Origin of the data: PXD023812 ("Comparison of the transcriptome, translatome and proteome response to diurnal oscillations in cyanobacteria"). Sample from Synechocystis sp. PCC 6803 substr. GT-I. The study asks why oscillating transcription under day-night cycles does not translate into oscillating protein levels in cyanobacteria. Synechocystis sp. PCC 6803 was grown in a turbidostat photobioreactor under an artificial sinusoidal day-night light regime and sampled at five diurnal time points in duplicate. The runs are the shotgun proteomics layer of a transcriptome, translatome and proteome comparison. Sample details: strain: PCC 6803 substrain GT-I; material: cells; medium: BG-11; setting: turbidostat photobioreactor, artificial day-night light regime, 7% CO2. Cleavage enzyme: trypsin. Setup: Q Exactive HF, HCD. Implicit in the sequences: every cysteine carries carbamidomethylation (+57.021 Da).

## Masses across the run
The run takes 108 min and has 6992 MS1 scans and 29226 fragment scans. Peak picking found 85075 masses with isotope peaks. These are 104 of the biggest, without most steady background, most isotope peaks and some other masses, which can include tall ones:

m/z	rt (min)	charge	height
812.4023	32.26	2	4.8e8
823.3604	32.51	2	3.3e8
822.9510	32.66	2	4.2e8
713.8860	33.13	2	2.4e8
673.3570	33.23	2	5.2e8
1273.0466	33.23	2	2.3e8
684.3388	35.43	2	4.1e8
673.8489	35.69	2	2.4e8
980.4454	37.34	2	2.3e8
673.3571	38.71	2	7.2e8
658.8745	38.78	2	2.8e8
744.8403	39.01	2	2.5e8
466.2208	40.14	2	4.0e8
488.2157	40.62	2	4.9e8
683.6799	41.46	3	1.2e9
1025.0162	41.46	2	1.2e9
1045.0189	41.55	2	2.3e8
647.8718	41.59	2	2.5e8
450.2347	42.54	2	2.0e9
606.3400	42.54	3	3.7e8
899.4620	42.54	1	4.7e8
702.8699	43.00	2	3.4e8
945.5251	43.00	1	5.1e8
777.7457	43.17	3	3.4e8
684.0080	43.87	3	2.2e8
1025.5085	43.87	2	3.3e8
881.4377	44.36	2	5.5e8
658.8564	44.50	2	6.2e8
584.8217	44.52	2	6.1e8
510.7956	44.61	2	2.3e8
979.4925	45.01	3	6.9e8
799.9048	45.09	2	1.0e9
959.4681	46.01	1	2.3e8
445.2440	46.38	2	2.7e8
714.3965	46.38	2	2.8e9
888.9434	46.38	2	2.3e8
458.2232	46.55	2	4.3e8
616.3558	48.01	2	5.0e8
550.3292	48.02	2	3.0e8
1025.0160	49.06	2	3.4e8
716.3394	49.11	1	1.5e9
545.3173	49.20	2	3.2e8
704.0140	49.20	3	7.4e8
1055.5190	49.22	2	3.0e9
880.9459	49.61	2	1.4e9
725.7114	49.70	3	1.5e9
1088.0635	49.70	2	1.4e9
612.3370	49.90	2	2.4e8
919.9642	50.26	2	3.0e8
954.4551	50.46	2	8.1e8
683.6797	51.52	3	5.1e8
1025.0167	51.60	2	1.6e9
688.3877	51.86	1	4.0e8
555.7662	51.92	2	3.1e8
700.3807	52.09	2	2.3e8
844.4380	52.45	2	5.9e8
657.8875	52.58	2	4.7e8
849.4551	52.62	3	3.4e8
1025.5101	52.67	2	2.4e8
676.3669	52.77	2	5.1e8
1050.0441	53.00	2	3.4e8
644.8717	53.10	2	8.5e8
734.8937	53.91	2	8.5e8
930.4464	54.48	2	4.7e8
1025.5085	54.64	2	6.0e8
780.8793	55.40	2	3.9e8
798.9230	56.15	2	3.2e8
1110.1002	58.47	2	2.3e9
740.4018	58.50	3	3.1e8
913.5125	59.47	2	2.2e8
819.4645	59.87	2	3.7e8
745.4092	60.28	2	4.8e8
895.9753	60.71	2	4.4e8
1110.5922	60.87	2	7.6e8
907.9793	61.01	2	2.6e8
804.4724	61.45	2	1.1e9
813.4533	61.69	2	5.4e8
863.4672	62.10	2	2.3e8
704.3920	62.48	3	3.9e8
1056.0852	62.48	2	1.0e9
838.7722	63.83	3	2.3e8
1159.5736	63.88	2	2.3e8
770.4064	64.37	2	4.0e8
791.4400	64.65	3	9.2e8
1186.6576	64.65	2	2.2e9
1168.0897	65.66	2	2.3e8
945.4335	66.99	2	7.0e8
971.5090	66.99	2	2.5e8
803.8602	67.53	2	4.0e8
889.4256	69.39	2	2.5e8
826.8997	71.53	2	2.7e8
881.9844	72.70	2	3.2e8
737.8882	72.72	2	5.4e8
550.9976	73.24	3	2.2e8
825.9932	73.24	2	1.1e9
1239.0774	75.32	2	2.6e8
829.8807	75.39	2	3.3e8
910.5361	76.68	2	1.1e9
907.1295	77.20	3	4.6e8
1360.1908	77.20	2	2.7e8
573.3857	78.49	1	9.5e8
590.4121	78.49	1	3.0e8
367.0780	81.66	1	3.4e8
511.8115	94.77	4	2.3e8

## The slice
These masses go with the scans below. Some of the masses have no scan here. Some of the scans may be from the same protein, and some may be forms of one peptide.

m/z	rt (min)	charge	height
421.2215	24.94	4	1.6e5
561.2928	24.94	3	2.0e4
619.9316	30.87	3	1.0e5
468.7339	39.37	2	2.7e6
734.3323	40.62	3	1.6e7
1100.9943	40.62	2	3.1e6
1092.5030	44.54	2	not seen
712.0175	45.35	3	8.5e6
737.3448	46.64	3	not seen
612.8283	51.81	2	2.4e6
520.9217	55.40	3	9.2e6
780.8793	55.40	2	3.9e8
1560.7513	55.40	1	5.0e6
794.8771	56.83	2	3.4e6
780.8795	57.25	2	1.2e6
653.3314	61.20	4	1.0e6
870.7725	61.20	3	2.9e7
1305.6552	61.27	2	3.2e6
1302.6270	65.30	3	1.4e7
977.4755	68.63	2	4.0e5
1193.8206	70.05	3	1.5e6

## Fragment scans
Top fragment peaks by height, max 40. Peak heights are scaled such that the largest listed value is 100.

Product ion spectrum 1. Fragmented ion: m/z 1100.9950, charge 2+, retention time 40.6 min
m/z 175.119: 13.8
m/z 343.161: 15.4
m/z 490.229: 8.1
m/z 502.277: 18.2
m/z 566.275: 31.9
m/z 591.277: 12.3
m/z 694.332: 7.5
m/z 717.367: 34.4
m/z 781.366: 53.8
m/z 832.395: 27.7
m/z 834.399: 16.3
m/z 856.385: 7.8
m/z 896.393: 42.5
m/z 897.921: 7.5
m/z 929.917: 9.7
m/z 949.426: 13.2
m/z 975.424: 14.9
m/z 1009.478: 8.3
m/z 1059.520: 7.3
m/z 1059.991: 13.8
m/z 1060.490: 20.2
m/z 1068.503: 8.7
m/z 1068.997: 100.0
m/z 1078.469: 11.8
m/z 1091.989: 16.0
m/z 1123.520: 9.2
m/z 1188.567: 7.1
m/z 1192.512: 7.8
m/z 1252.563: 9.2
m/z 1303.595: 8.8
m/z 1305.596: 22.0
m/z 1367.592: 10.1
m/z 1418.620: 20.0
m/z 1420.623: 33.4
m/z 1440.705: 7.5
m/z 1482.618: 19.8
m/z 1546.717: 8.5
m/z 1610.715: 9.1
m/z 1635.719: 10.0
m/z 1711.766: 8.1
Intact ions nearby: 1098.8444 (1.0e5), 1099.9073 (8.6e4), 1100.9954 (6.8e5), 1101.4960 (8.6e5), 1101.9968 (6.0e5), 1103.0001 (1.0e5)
Best hit: GGLDFTKDDENIN(+0.98)SQPFM(+15.99)R (99%)
Ions assigned:
* 175.119 = y(1)
* 343.161 = b(4)
* 490.229 = b(5)
* 502.277 = y(4)-CH4SO
* 566.275 = y(4)
* 591.277 = b(6)
* 694.332 = y(5)
* 717.367 = y(6)-CH4SO
* 781.366 = y(6)
* 832.395 = y(7)-CH4SO
* 834.399 = b(8)
* 856.385 = y(14) 2+
* 896.393 = y(7)
* 897.921 = y(15)-CH4SO 2+
* 929.917 = y(15) 2+
* 949.426 = b(9)
* 1009.478 = y(8)
* 1059.520 = y(9)-CH4SO
* 1068.997 = precursor-CH4SO 2+
* 1078.469 = b(10)
* 1091.989 = precursor-H2O 2+
* 1123.520 = y(9)
* 1188.567 = y(10)-CH4SO
* 1192.512 = b(11)
* 1252.563 = y(10)
* 1303.595 = y(11)-CH4SO
* 1305.596 = b(12)
* 1367.592 = y(11)
* 1418.620 = y(12)-CH4SO
* 1420.623 = b(13)
* 1482.618 = y(12)
* 1546.717 = y(13)-CH4SO
* 1610.715 = y(13)
* 1635.719 = b(15)
* 1711.766 = y(14)

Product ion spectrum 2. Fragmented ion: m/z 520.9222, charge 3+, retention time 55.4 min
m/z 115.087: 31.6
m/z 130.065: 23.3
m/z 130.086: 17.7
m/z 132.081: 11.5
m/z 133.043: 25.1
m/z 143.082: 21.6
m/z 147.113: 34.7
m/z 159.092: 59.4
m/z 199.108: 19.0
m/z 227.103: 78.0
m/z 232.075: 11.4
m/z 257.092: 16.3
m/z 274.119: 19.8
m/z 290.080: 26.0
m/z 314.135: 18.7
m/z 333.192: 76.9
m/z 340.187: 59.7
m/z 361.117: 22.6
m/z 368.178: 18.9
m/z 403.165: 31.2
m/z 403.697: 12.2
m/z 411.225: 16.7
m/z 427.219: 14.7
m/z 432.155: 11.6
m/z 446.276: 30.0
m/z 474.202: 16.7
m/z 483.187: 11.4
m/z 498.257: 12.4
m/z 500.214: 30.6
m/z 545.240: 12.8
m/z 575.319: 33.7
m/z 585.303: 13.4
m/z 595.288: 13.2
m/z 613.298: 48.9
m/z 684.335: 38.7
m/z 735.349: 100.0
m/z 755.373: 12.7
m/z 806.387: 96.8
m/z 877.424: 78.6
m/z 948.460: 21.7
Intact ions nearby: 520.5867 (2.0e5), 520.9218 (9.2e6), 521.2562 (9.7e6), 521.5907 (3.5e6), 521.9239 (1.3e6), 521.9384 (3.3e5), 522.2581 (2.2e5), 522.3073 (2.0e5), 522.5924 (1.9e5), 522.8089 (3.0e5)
Best hit: WSPELAAACELWK (99%)
Ions assigned:
* 115.087 = internal AA-CO
* 130.086 = y(1)-NH3
* 133.043 = imm(C(cam))
* 143.082 = internal AA
* 147.113 = y(1)
* 159.092 = imm(W)
* 199.108 = internal PE-CO
* 227.103 = internal PE
* 232.075 = internal AC
* 274.119 = b(2)
* 290.080 = internal CE
* 314.135 = internal SPE
* 333.192 = y(2)
* 340.187 = internal PEL
* 361.117 = internal ACE
* 368.178 = y(5) 2+
* 403.165 = internal CEL
* 403.697 = y(6) 2+
* 411.225 = internal PELA
* 427.219 = internal SPEL
* 432.155 = internal AACE
* 446.276 = y(3)
* 474.202 = internal ACEL
* 500.214 = b(4)
* 575.319 = y(4)
* 585.303 = a(5)
* 595.288 = b(5)-H2O
* 613.298 = b(5)
* 684.335 = b(6)
* 735.349 = y(5)
* 755.373 = b(7)
* 806.387 = y(6)
* 877.424 = y(7)
* 948.460 = y(8)

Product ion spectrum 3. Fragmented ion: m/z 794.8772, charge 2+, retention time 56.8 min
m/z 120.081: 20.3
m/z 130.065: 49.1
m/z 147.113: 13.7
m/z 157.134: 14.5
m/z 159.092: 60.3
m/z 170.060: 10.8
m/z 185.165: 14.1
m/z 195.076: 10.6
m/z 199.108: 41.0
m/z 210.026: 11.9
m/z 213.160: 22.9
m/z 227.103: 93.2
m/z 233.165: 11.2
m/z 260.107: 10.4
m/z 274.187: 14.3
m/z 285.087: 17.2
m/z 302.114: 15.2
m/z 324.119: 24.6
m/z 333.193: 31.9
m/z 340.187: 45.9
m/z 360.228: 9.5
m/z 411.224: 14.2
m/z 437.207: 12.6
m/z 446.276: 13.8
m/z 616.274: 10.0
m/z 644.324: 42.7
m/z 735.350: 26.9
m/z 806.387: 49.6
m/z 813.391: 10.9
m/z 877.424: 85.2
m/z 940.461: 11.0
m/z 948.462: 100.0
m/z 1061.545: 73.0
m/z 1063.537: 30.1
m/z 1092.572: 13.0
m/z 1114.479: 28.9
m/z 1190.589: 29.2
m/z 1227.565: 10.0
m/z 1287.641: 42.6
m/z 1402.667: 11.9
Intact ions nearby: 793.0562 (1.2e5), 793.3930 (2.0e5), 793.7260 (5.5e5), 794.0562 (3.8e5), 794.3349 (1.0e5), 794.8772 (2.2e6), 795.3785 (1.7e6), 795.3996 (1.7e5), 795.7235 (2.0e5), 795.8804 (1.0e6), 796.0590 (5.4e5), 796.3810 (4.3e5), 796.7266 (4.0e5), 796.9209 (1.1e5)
Against scan 2, this peptide measures about 28.00 Da heavier. The peaks in common include scan 2's y(1), y(2), y(3), y(5), y(6), y(7) and y(8). Shifted by that mass: that scan's b(2) to 302.114.
Best hit: WS(+27.99)PELAAACELWK (90%)
Ions assigned:
* 147.113 = y(1)
* 159.092 = imm(W)
* 199.108 = internal PE-CO
* 227.103 = internal PE
* 302.114 = b(2)
* 333.193 = y(2)
* 340.187 = internal PEL
* 411.224 = internal PELA
* 446.276 = y(3)
* 644.324 = y(11) 2+
* 735.350 = y(5)
* 806.387 = y(6)
* 877.424 = y(7)
* 948.462 = y(8)
* 1061.545 = y(9)
* 1190.589 = y(10)
* 1287.641 = y(11)
* 1402.667 = y(12)

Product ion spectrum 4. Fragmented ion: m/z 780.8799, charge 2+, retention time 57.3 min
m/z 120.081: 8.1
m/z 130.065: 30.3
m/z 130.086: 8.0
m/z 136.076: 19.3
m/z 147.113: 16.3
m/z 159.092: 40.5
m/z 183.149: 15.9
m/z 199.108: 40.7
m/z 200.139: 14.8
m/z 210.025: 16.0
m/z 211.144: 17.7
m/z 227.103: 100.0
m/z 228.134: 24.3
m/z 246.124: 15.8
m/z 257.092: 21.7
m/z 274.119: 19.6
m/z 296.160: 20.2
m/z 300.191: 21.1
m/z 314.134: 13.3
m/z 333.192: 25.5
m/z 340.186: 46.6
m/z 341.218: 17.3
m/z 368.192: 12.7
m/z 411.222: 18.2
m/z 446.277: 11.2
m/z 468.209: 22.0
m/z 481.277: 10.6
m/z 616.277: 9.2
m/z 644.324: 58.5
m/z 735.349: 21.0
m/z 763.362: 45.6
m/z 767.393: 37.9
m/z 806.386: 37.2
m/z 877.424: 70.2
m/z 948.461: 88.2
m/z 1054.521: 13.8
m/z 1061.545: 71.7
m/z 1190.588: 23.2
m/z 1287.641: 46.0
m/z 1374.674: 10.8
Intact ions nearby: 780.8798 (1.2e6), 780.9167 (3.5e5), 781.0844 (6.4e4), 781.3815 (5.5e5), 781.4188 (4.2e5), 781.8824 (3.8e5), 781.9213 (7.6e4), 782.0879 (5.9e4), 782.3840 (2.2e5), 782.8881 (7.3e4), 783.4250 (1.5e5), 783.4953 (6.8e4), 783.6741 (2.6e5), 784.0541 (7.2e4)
Same neutral mass as scan 2, in a different charge state, but 2 min later. The peaks in common include scan 2's b(2), y(1), y(2), y(3), y(5), y(6), y(7) and y(8).
Best hit: WSPELAAACELWK (99%)
Ions assigned:
* 130.086 = y(1)-NH3
* 147.113 = y(1)
* 159.092 = imm(W)
* 199.108 = internal PE-CO
* 227.103 = internal PE
* 246.124 = a(2)
* 274.119 = b(2)
* 314.134 = internal SPE
* 333.192 = y(2)
* 340.186 = internal PEL
* 411.222 = internal PELA
* 446.277 = y(3)
* 644.324 = y(11) 2+
* 735.349 = y(5)
* 806.386 = y(6)
* 877.424 = y(7)
* 948.461 = y(8)
* 1061.545 = y(9)
* 1190.588 = y(10)
* 1287.641 = y(11)
* 1374.674 = y(12)

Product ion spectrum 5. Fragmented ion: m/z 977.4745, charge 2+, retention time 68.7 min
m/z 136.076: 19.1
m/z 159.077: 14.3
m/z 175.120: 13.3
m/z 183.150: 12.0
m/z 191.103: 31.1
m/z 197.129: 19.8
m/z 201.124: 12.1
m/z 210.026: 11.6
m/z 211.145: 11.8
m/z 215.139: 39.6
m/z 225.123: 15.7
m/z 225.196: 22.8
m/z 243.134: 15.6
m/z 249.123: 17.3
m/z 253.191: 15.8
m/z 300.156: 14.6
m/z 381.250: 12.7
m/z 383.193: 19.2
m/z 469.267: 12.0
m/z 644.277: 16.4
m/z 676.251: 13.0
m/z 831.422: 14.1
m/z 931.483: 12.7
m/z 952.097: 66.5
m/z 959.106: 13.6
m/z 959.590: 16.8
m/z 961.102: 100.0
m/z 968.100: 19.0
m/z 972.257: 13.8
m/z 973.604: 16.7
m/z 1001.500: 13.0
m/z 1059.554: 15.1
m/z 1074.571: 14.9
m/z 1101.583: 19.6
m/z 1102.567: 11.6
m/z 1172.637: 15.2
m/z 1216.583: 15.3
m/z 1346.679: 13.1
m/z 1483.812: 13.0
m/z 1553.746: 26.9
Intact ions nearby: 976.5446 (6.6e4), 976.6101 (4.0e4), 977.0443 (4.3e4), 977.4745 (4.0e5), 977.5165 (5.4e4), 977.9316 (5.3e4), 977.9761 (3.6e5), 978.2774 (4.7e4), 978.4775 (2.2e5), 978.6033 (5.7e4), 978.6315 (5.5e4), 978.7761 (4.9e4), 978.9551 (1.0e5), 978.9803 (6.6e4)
Best hit: EIGTPIIMHDFFTGGFTA (60%)
Ions assigned:
* 191.103 = y(2)
* 215.139 = a(2)
* 225.123 = b(2)-H2O
* 243.134 = b(2)
* 300.156 = b(3)
* 383.193 = b(4)-H2O
* 1553.746 = y(14)

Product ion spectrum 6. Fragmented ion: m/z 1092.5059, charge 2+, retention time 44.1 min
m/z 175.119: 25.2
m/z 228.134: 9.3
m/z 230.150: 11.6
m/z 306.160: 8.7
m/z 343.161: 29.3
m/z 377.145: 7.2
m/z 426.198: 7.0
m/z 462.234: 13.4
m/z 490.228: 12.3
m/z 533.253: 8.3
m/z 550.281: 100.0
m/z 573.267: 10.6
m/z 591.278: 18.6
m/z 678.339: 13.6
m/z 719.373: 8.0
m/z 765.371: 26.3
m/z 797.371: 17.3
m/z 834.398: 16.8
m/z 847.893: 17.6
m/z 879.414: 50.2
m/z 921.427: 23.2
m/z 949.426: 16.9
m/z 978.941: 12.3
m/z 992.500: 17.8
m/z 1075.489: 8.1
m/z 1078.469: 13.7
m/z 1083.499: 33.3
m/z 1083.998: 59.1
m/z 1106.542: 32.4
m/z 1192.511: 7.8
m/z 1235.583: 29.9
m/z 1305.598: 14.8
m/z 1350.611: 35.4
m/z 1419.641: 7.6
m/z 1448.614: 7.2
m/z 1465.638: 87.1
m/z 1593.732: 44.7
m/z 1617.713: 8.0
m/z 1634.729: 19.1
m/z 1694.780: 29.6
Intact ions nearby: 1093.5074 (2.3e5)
Relative to scan 1, the neutral mass is about 16.98 Da lighter. Recurring here: scan 1's b(5), b(6), b(8), b(9), b(10), b(11), b(12) and y(1). Moved by the same mass: that scan's y(7) to 879.414, y(8) to 992.500, y(9) to 1106.542, y(10) to 1235.583, y(11) to 1350.611.
Best hit: GGLDFTKDDENINSQPFMR (99%)
Ions assigned:
* 175.119 = y(1)
* 228.134 = b(3)
* 230.150 = internal TK
* 306.160 = y(2)
* 343.161 = b(4)
* 462.234 = a(5)
* 490.228 = b(5)
* 533.253 = y(4)-NH3
* 550.281 = y(4)
* 573.267 = b(6)-H2O
* 591.278 = b(6)
* 678.339 = y(5)
* 719.373 = b(7)
* 765.371 = y(6)
* 797.371 = y(13) 2+
* 834.398 = b(8)
* 847.893 = y(14) 2+
* 879.414 = y(7)
* 921.427 = y(15) 2+
* 949.426 = b(9)
* 978.941 = y(16) 2+
* 992.500 = y(8)
* 1078.469 = b(10)
* 1083.499 = precursor-H2O 2+
* 1083.998 = precursor-NH3 2+
* 1106.542 = y(9)
* 1192.511 = b(11)
* 1235.583 = y(10)
* 1305.598 = b(12)
* 1350.611 = y(11)
* 1419.641 = b(13)
* 1448.614 = y(12)-NH3
* 1465.638 = y(12)
* 1593.732 = y(13)
* 1617.713 = b(15)-NH3
* 1634.729 = b(15)
* 1694.780 = y(14)

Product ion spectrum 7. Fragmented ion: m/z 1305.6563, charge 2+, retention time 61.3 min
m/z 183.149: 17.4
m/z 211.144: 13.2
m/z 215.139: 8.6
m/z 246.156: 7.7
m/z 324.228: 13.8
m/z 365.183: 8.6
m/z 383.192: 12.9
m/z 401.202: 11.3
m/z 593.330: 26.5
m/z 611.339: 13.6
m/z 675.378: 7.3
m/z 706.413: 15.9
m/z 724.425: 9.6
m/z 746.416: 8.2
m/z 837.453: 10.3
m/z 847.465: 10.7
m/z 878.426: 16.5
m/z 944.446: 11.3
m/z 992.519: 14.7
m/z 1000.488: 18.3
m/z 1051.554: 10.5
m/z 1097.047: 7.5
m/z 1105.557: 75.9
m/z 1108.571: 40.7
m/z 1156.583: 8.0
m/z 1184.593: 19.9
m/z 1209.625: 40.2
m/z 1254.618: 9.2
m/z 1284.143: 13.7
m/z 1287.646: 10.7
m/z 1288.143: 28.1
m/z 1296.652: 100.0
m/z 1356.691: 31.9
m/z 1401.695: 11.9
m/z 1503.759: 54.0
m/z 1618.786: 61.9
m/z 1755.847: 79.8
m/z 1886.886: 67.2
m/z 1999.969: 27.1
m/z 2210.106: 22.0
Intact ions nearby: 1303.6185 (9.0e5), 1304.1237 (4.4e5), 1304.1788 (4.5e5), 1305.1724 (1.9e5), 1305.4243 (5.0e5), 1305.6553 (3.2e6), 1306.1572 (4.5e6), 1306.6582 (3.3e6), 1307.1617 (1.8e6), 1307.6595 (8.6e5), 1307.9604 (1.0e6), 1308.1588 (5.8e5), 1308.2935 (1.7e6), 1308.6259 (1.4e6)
Best hit: EIGTPIIMHDFFTGGFTANTTLAR (99%)
Ions assigned:
* 183.149 = internal PI-CO
* 211.144 = internal PI
* 215.139 = a(2)
* 246.156 = y(2)
* 324.228 = internal PII
* 383.192 = b(4)-H2O
* 401.202 = b(4)
* 593.330 = b(6)-H2O
* 611.339 = b(6)
* 675.378 = y(6)
* 706.413 = b(7)-H2O
* 724.425 = b(7)
* 746.416 = y(7)
* 837.453 = b(8)-H2O
* 847.465 = y(8)
* 878.426 = y(16) 2+
* 992.519 = b(9)
* 1000.488 = y(18) 2+
* 1051.554 = y(10)
* 1097.047 = y(20)-NH3 2+
* 1105.557 = y(20) 2+
* 1108.571 = y(11)
* 1184.593 = y(22) 2+
* 1209.625 = y(12)
* 1254.618 = b(11)
* 1296.652 = precursor-H2O 2+
* 1356.691 = y(13)
* 1401.695 = b(12)
* 1503.759 = y(14)
* 1618.786 = y(15)
* 1755.847 = y(16)
* 1886.886 = y(17)
* 1999.969 = y(18)
* 2210.106 = y(20)

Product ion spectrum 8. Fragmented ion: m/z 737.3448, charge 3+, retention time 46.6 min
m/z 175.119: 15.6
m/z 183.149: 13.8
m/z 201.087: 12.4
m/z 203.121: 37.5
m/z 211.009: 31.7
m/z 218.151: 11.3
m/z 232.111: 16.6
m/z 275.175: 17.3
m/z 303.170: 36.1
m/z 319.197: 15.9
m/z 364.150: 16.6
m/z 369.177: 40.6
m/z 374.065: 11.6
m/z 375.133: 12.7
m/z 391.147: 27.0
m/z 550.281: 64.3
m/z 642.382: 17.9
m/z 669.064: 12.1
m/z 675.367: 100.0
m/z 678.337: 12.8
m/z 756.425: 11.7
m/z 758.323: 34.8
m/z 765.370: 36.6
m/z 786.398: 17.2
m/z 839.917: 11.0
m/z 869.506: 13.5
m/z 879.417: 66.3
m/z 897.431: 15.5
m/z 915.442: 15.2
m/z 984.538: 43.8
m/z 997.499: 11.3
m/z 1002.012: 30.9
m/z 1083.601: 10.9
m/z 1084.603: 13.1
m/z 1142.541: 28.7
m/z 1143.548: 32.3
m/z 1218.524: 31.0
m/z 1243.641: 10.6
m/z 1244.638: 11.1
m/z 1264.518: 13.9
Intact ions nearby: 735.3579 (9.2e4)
Best hit: (+26.02)-GGLDFTKDDENINSQPFMR (40%)
Ions assigned:
* 175.119 = y(1)
* 364.150 = internal DFT
* 369.177 = b(4)
* 550.281 = y(4)
* 678.337 = y(5)
* 765.370 = y(6)
* 879.417 = y(7)
* 1218.524 = b(11)

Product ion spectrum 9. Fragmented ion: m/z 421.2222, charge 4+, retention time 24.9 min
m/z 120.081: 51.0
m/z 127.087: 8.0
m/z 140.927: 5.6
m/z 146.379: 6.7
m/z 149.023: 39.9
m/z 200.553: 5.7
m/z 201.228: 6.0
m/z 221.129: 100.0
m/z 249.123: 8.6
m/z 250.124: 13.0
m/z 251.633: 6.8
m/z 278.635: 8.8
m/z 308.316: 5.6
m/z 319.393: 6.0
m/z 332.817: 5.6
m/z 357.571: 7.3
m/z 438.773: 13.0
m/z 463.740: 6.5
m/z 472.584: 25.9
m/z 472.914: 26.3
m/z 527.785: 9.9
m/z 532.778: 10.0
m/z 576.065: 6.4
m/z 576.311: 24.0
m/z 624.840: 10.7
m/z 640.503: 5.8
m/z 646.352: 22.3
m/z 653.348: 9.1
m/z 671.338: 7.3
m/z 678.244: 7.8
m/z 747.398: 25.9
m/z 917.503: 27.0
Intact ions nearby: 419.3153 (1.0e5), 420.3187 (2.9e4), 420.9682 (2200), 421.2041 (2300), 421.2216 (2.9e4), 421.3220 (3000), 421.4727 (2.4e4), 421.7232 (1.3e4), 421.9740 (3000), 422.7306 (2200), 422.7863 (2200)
Best hit: TFQGPPHGITVERDK (99%)
Ions assigned:
* 120.081 = imm(F)
* 221.129 = a(2)
* 249.123 = b(2)
* 527.785 = y(9) 2+
* 576.311 = y(10) 2+
* 624.840 = y(11) 2+
* 646.352 = y(5)
* 653.348 = y(12) 2+
* 747.398 = y(6)
* 917.503 = y(8)

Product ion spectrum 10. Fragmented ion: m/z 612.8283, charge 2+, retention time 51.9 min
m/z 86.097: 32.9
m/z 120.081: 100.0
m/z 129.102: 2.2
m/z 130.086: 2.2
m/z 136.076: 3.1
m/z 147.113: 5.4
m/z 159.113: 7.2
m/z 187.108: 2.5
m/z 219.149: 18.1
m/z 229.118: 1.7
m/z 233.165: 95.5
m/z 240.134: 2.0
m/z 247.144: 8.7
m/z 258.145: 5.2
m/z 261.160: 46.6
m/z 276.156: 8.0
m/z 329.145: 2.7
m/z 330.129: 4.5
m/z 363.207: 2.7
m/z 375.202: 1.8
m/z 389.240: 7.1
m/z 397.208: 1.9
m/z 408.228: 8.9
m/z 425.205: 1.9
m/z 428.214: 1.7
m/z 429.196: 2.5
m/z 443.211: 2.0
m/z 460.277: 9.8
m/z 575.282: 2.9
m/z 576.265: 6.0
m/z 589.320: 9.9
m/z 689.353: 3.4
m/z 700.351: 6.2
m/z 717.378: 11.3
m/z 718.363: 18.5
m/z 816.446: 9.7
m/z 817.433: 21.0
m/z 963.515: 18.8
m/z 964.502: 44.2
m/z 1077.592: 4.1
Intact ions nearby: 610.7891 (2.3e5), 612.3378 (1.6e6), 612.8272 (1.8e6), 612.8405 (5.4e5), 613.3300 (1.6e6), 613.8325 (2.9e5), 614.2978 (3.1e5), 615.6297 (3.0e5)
Best hit: FLFVQ(+0.98)EAIEK (98%)
Ions assigned:
* 86.097 = imm(L/I)
* 120.081 = imm(F)
* 129.102 = y(1)-H2O
* 130.086 = y(1)-NH3
* 147.113 = y(1)
* 219.149 = internal FV-CO
* 229.118 = internal VQ(+0.98)
* 233.165 = a(2)
* 247.144 = internal FV
* 258.145 = y(2)-H2O
* 261.160 = b(2)
* 276.156 = y(2)
* 330.129 = internal Q(+0.98)EA
* 389.240 = y(3)
* 408.228 = b(3)
* 429.196 = internal VQ(+0.98)EA
* 443.211 = internal Q(+0.98)EAI
* 460.277 = y(4)
* 589.320 = y(5)
* 700.351 = y(6)-H2O
* 718.363 = y(6)
* 817.433 = y(7)
* 964.502 = y(8)
* 1077.592 = y(9)

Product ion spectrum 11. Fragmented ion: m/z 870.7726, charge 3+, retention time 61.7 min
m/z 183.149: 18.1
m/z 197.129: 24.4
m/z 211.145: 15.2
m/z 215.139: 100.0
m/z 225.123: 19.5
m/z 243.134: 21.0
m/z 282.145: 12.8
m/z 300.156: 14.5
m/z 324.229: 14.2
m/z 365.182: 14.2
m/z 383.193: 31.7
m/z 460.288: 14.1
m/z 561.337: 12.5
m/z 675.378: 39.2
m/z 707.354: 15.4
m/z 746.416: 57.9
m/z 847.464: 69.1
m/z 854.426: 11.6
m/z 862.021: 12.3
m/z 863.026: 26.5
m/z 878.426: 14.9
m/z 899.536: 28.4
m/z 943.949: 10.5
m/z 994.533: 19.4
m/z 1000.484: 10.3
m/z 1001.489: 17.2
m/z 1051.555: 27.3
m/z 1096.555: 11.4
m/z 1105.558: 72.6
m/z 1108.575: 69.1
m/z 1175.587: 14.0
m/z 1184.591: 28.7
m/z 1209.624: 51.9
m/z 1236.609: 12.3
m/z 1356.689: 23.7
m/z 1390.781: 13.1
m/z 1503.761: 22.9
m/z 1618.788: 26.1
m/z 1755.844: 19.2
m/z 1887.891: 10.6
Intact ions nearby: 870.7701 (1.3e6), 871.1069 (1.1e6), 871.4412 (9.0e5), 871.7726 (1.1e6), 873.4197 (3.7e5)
Same neutral mass as scan 7, at another charge and at about the same time. Shared peaks include scan 7's y(13), y(14), y(15), y(16), y(16) 2+, y(18) 2+, y(20) 2+ and y(22) 2+.
Best hit: EIGTPIIMHDFFTGGFTANTTLAR (99%)
Ions assigned:
* 183.149 = internal PI-CO
* 211.145 = internal PI
* 215.139 = a(2)
* 225.123 = b(2)-H2O
* 243.134 = b(2)
* 282.145 = b(3)-H2O
* 300.156 = b(3)
* 324.229 = internal PII
* 383.193 = b(4)-H2O
* 460.288 = y(4)
* 561.337 = y(5)
* 675.378 = y(6)
* 707.354 = internal PIIMHD
* 746.416 = y(7)
* 847.464 = y(8)
* 878.426 = y(16) 2+
* 943.949 = y(17) 2+
* 994.533 = y(9)
* 1000.484 = y(18) 2+
* 1051.555 = y(10)
* 1096.555 = y(20)-H2O 2+
* 1105.558 = y(20) 2+
* 1108.575 = y(11)
* 1175.587 = y(22)-H2O 2+
* 1184.591 = y(22) 2+
* 1209.624 = y(12)
* 1236.609 = b(11)-H2O
* 1356.689 = y(13)
* 1503.761 = y(14)
* 1618.788 = y(15)
* 1755.844 = y(16)

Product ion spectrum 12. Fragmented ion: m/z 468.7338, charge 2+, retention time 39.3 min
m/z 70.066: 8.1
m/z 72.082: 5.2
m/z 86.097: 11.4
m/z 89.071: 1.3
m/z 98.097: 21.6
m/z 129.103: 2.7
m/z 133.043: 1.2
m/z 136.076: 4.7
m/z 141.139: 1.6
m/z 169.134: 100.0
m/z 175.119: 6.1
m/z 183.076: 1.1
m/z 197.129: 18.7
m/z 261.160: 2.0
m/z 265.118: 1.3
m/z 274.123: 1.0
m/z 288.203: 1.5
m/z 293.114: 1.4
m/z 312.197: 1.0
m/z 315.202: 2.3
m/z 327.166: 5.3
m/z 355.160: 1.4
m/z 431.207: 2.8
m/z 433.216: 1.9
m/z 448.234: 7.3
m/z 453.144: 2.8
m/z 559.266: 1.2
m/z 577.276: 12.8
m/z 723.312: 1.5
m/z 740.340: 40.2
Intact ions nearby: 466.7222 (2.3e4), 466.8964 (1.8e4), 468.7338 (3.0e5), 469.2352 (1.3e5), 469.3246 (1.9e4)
Best hit: (+26.02)-AVYECLR (75%)
Ions assigned:
* 70.066 = a(1)
* 72.082 = imm(V)
* 86.097 = imm(L/I)
* 133.043 = imm(C(cam))
* 136.076 = imm(Y)
* 169.134 = a(2)
* 175.119 = y(1)
* 197.129 = b(2)
* 265.118 = internal YE-CO
* 274.123 = internal CL
* 288.203 = y(2)
* 293.114 = internal YE
* 431.207 = y(3)-NH3
* 448.234 = y(3)
* 453.144 = internal YEC
* 559.266 = y(4)-H2O
* 577.276 = y(4)
* 723.312 = y(5)-NH3
* 740.340 = y(5)

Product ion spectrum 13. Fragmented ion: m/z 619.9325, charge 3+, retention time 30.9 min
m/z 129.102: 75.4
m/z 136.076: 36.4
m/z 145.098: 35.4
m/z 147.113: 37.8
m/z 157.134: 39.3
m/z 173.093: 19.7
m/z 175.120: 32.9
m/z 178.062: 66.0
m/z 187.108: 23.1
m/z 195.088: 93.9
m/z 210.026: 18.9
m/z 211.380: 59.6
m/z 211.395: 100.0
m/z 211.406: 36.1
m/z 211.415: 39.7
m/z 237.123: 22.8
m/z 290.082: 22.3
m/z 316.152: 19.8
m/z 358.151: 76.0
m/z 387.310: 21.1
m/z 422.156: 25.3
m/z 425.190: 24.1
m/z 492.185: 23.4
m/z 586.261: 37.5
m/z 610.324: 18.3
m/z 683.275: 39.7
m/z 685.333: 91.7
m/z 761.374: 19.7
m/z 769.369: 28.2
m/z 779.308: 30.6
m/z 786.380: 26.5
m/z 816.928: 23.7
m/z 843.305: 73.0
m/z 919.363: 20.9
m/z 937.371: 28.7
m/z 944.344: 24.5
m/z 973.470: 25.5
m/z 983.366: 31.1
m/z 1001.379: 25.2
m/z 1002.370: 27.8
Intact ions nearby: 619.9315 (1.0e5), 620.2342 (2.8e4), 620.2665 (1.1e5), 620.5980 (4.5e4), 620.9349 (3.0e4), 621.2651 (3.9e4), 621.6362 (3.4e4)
Best hit: GHYLN(+0.98)VTAGTCEEM(+15.99)MK (50%); alternatively GHYLN(+0.98)VTAGTCEEMM(+15.99)K (50%)
Ions assigned, assuming the first:
* 129.102 = y(1)-H2O
* 136.076 = imm(Y)
* 145.098 = internal TA-CO
* 147.113 = y(1)
* 173.093 = internal TA
* 195.088 = b(2)
* 290.082 = internal CE
* 316.152 = internal N(+0.98)VT
* 358.151 = b(3)
* 422.156 = y(6) 2+
* 425.190 = y(3)
* 492.185 = y(8)-H2O 2+
* 586.261 = b(5)
* 683.275 = y(5)
* 685.333 = b(6)
* 779.308 = y(6)-CH4SO
* 786.380 = b(7)
* 843.305 = y(6)
* 937.371 = y(8)-CH4SO
* 944.344 = y(7)
* 983.366 = y(8)-H2O
* 1001.379 = y(8)

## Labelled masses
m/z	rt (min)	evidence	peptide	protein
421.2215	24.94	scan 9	TFQGPPHGITVERDK	cbbL
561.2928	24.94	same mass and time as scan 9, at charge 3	TFQGPPHGITVERDK	cbbL
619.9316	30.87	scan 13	GHYLN(+0.98)VTAGTCEEM(+15.99)MK (site uncertain)	cbbL
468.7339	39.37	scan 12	(+26.02)-AVYECLR (uncertain)	cbbL, if the peptide is right
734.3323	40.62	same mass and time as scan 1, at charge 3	GGLDFTKDDENIN(+0.98)SQPFM(+15.99)R	cbbL
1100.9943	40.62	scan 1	GGLDFTKDDENIN(+0.98)SQPFM(+15.99)R	cbbL
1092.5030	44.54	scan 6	GGLDFTKDDENINSQPFMR	cbbL
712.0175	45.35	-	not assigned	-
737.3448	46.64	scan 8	(+26.02)-GGLDFTKDDENINSQPFMR (only a guess)	cbbL, if the peptide is right
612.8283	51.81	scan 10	FLFVQ(+0.98)EAIEK	cbbL
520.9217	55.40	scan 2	WSPELAAACELWK	cbbL
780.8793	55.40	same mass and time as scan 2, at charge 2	WSPELAAACELWK	cbbL
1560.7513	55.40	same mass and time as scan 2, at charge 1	WSPELAAACELWK	cbbL
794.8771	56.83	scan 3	WS(+27.99)PELAAACELWK	cbbL
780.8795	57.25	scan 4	WSPELAAACELWK	cbbL
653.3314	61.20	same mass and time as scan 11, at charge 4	EIGTPIIMHDFFTGGFTANTTLAR	cbbL
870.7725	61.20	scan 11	EIGTPIIMHDFFTGGFTANTTLAR	cbbL
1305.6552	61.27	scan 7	EIGTPIIMHDFFTGGFTANTTLAR	cbbL
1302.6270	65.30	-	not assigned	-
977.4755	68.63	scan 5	EIGTPIIMHDFFTGGFTA (uncertain)	cbbL, if the peptide is right
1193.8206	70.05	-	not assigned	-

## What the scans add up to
- Scans 1, 2, 3, 4, 6, 7, 9, 10, 11 and 13: 6 peptides of Ribulose bisphosphate carboxylase large chain (cbbL, P54205). These scans cover residues 142-156, 190-208, 213-222, 232-247, 254-277 and 446-458 of its 470 residues. Scans 5, 8 and 12 may belong here too.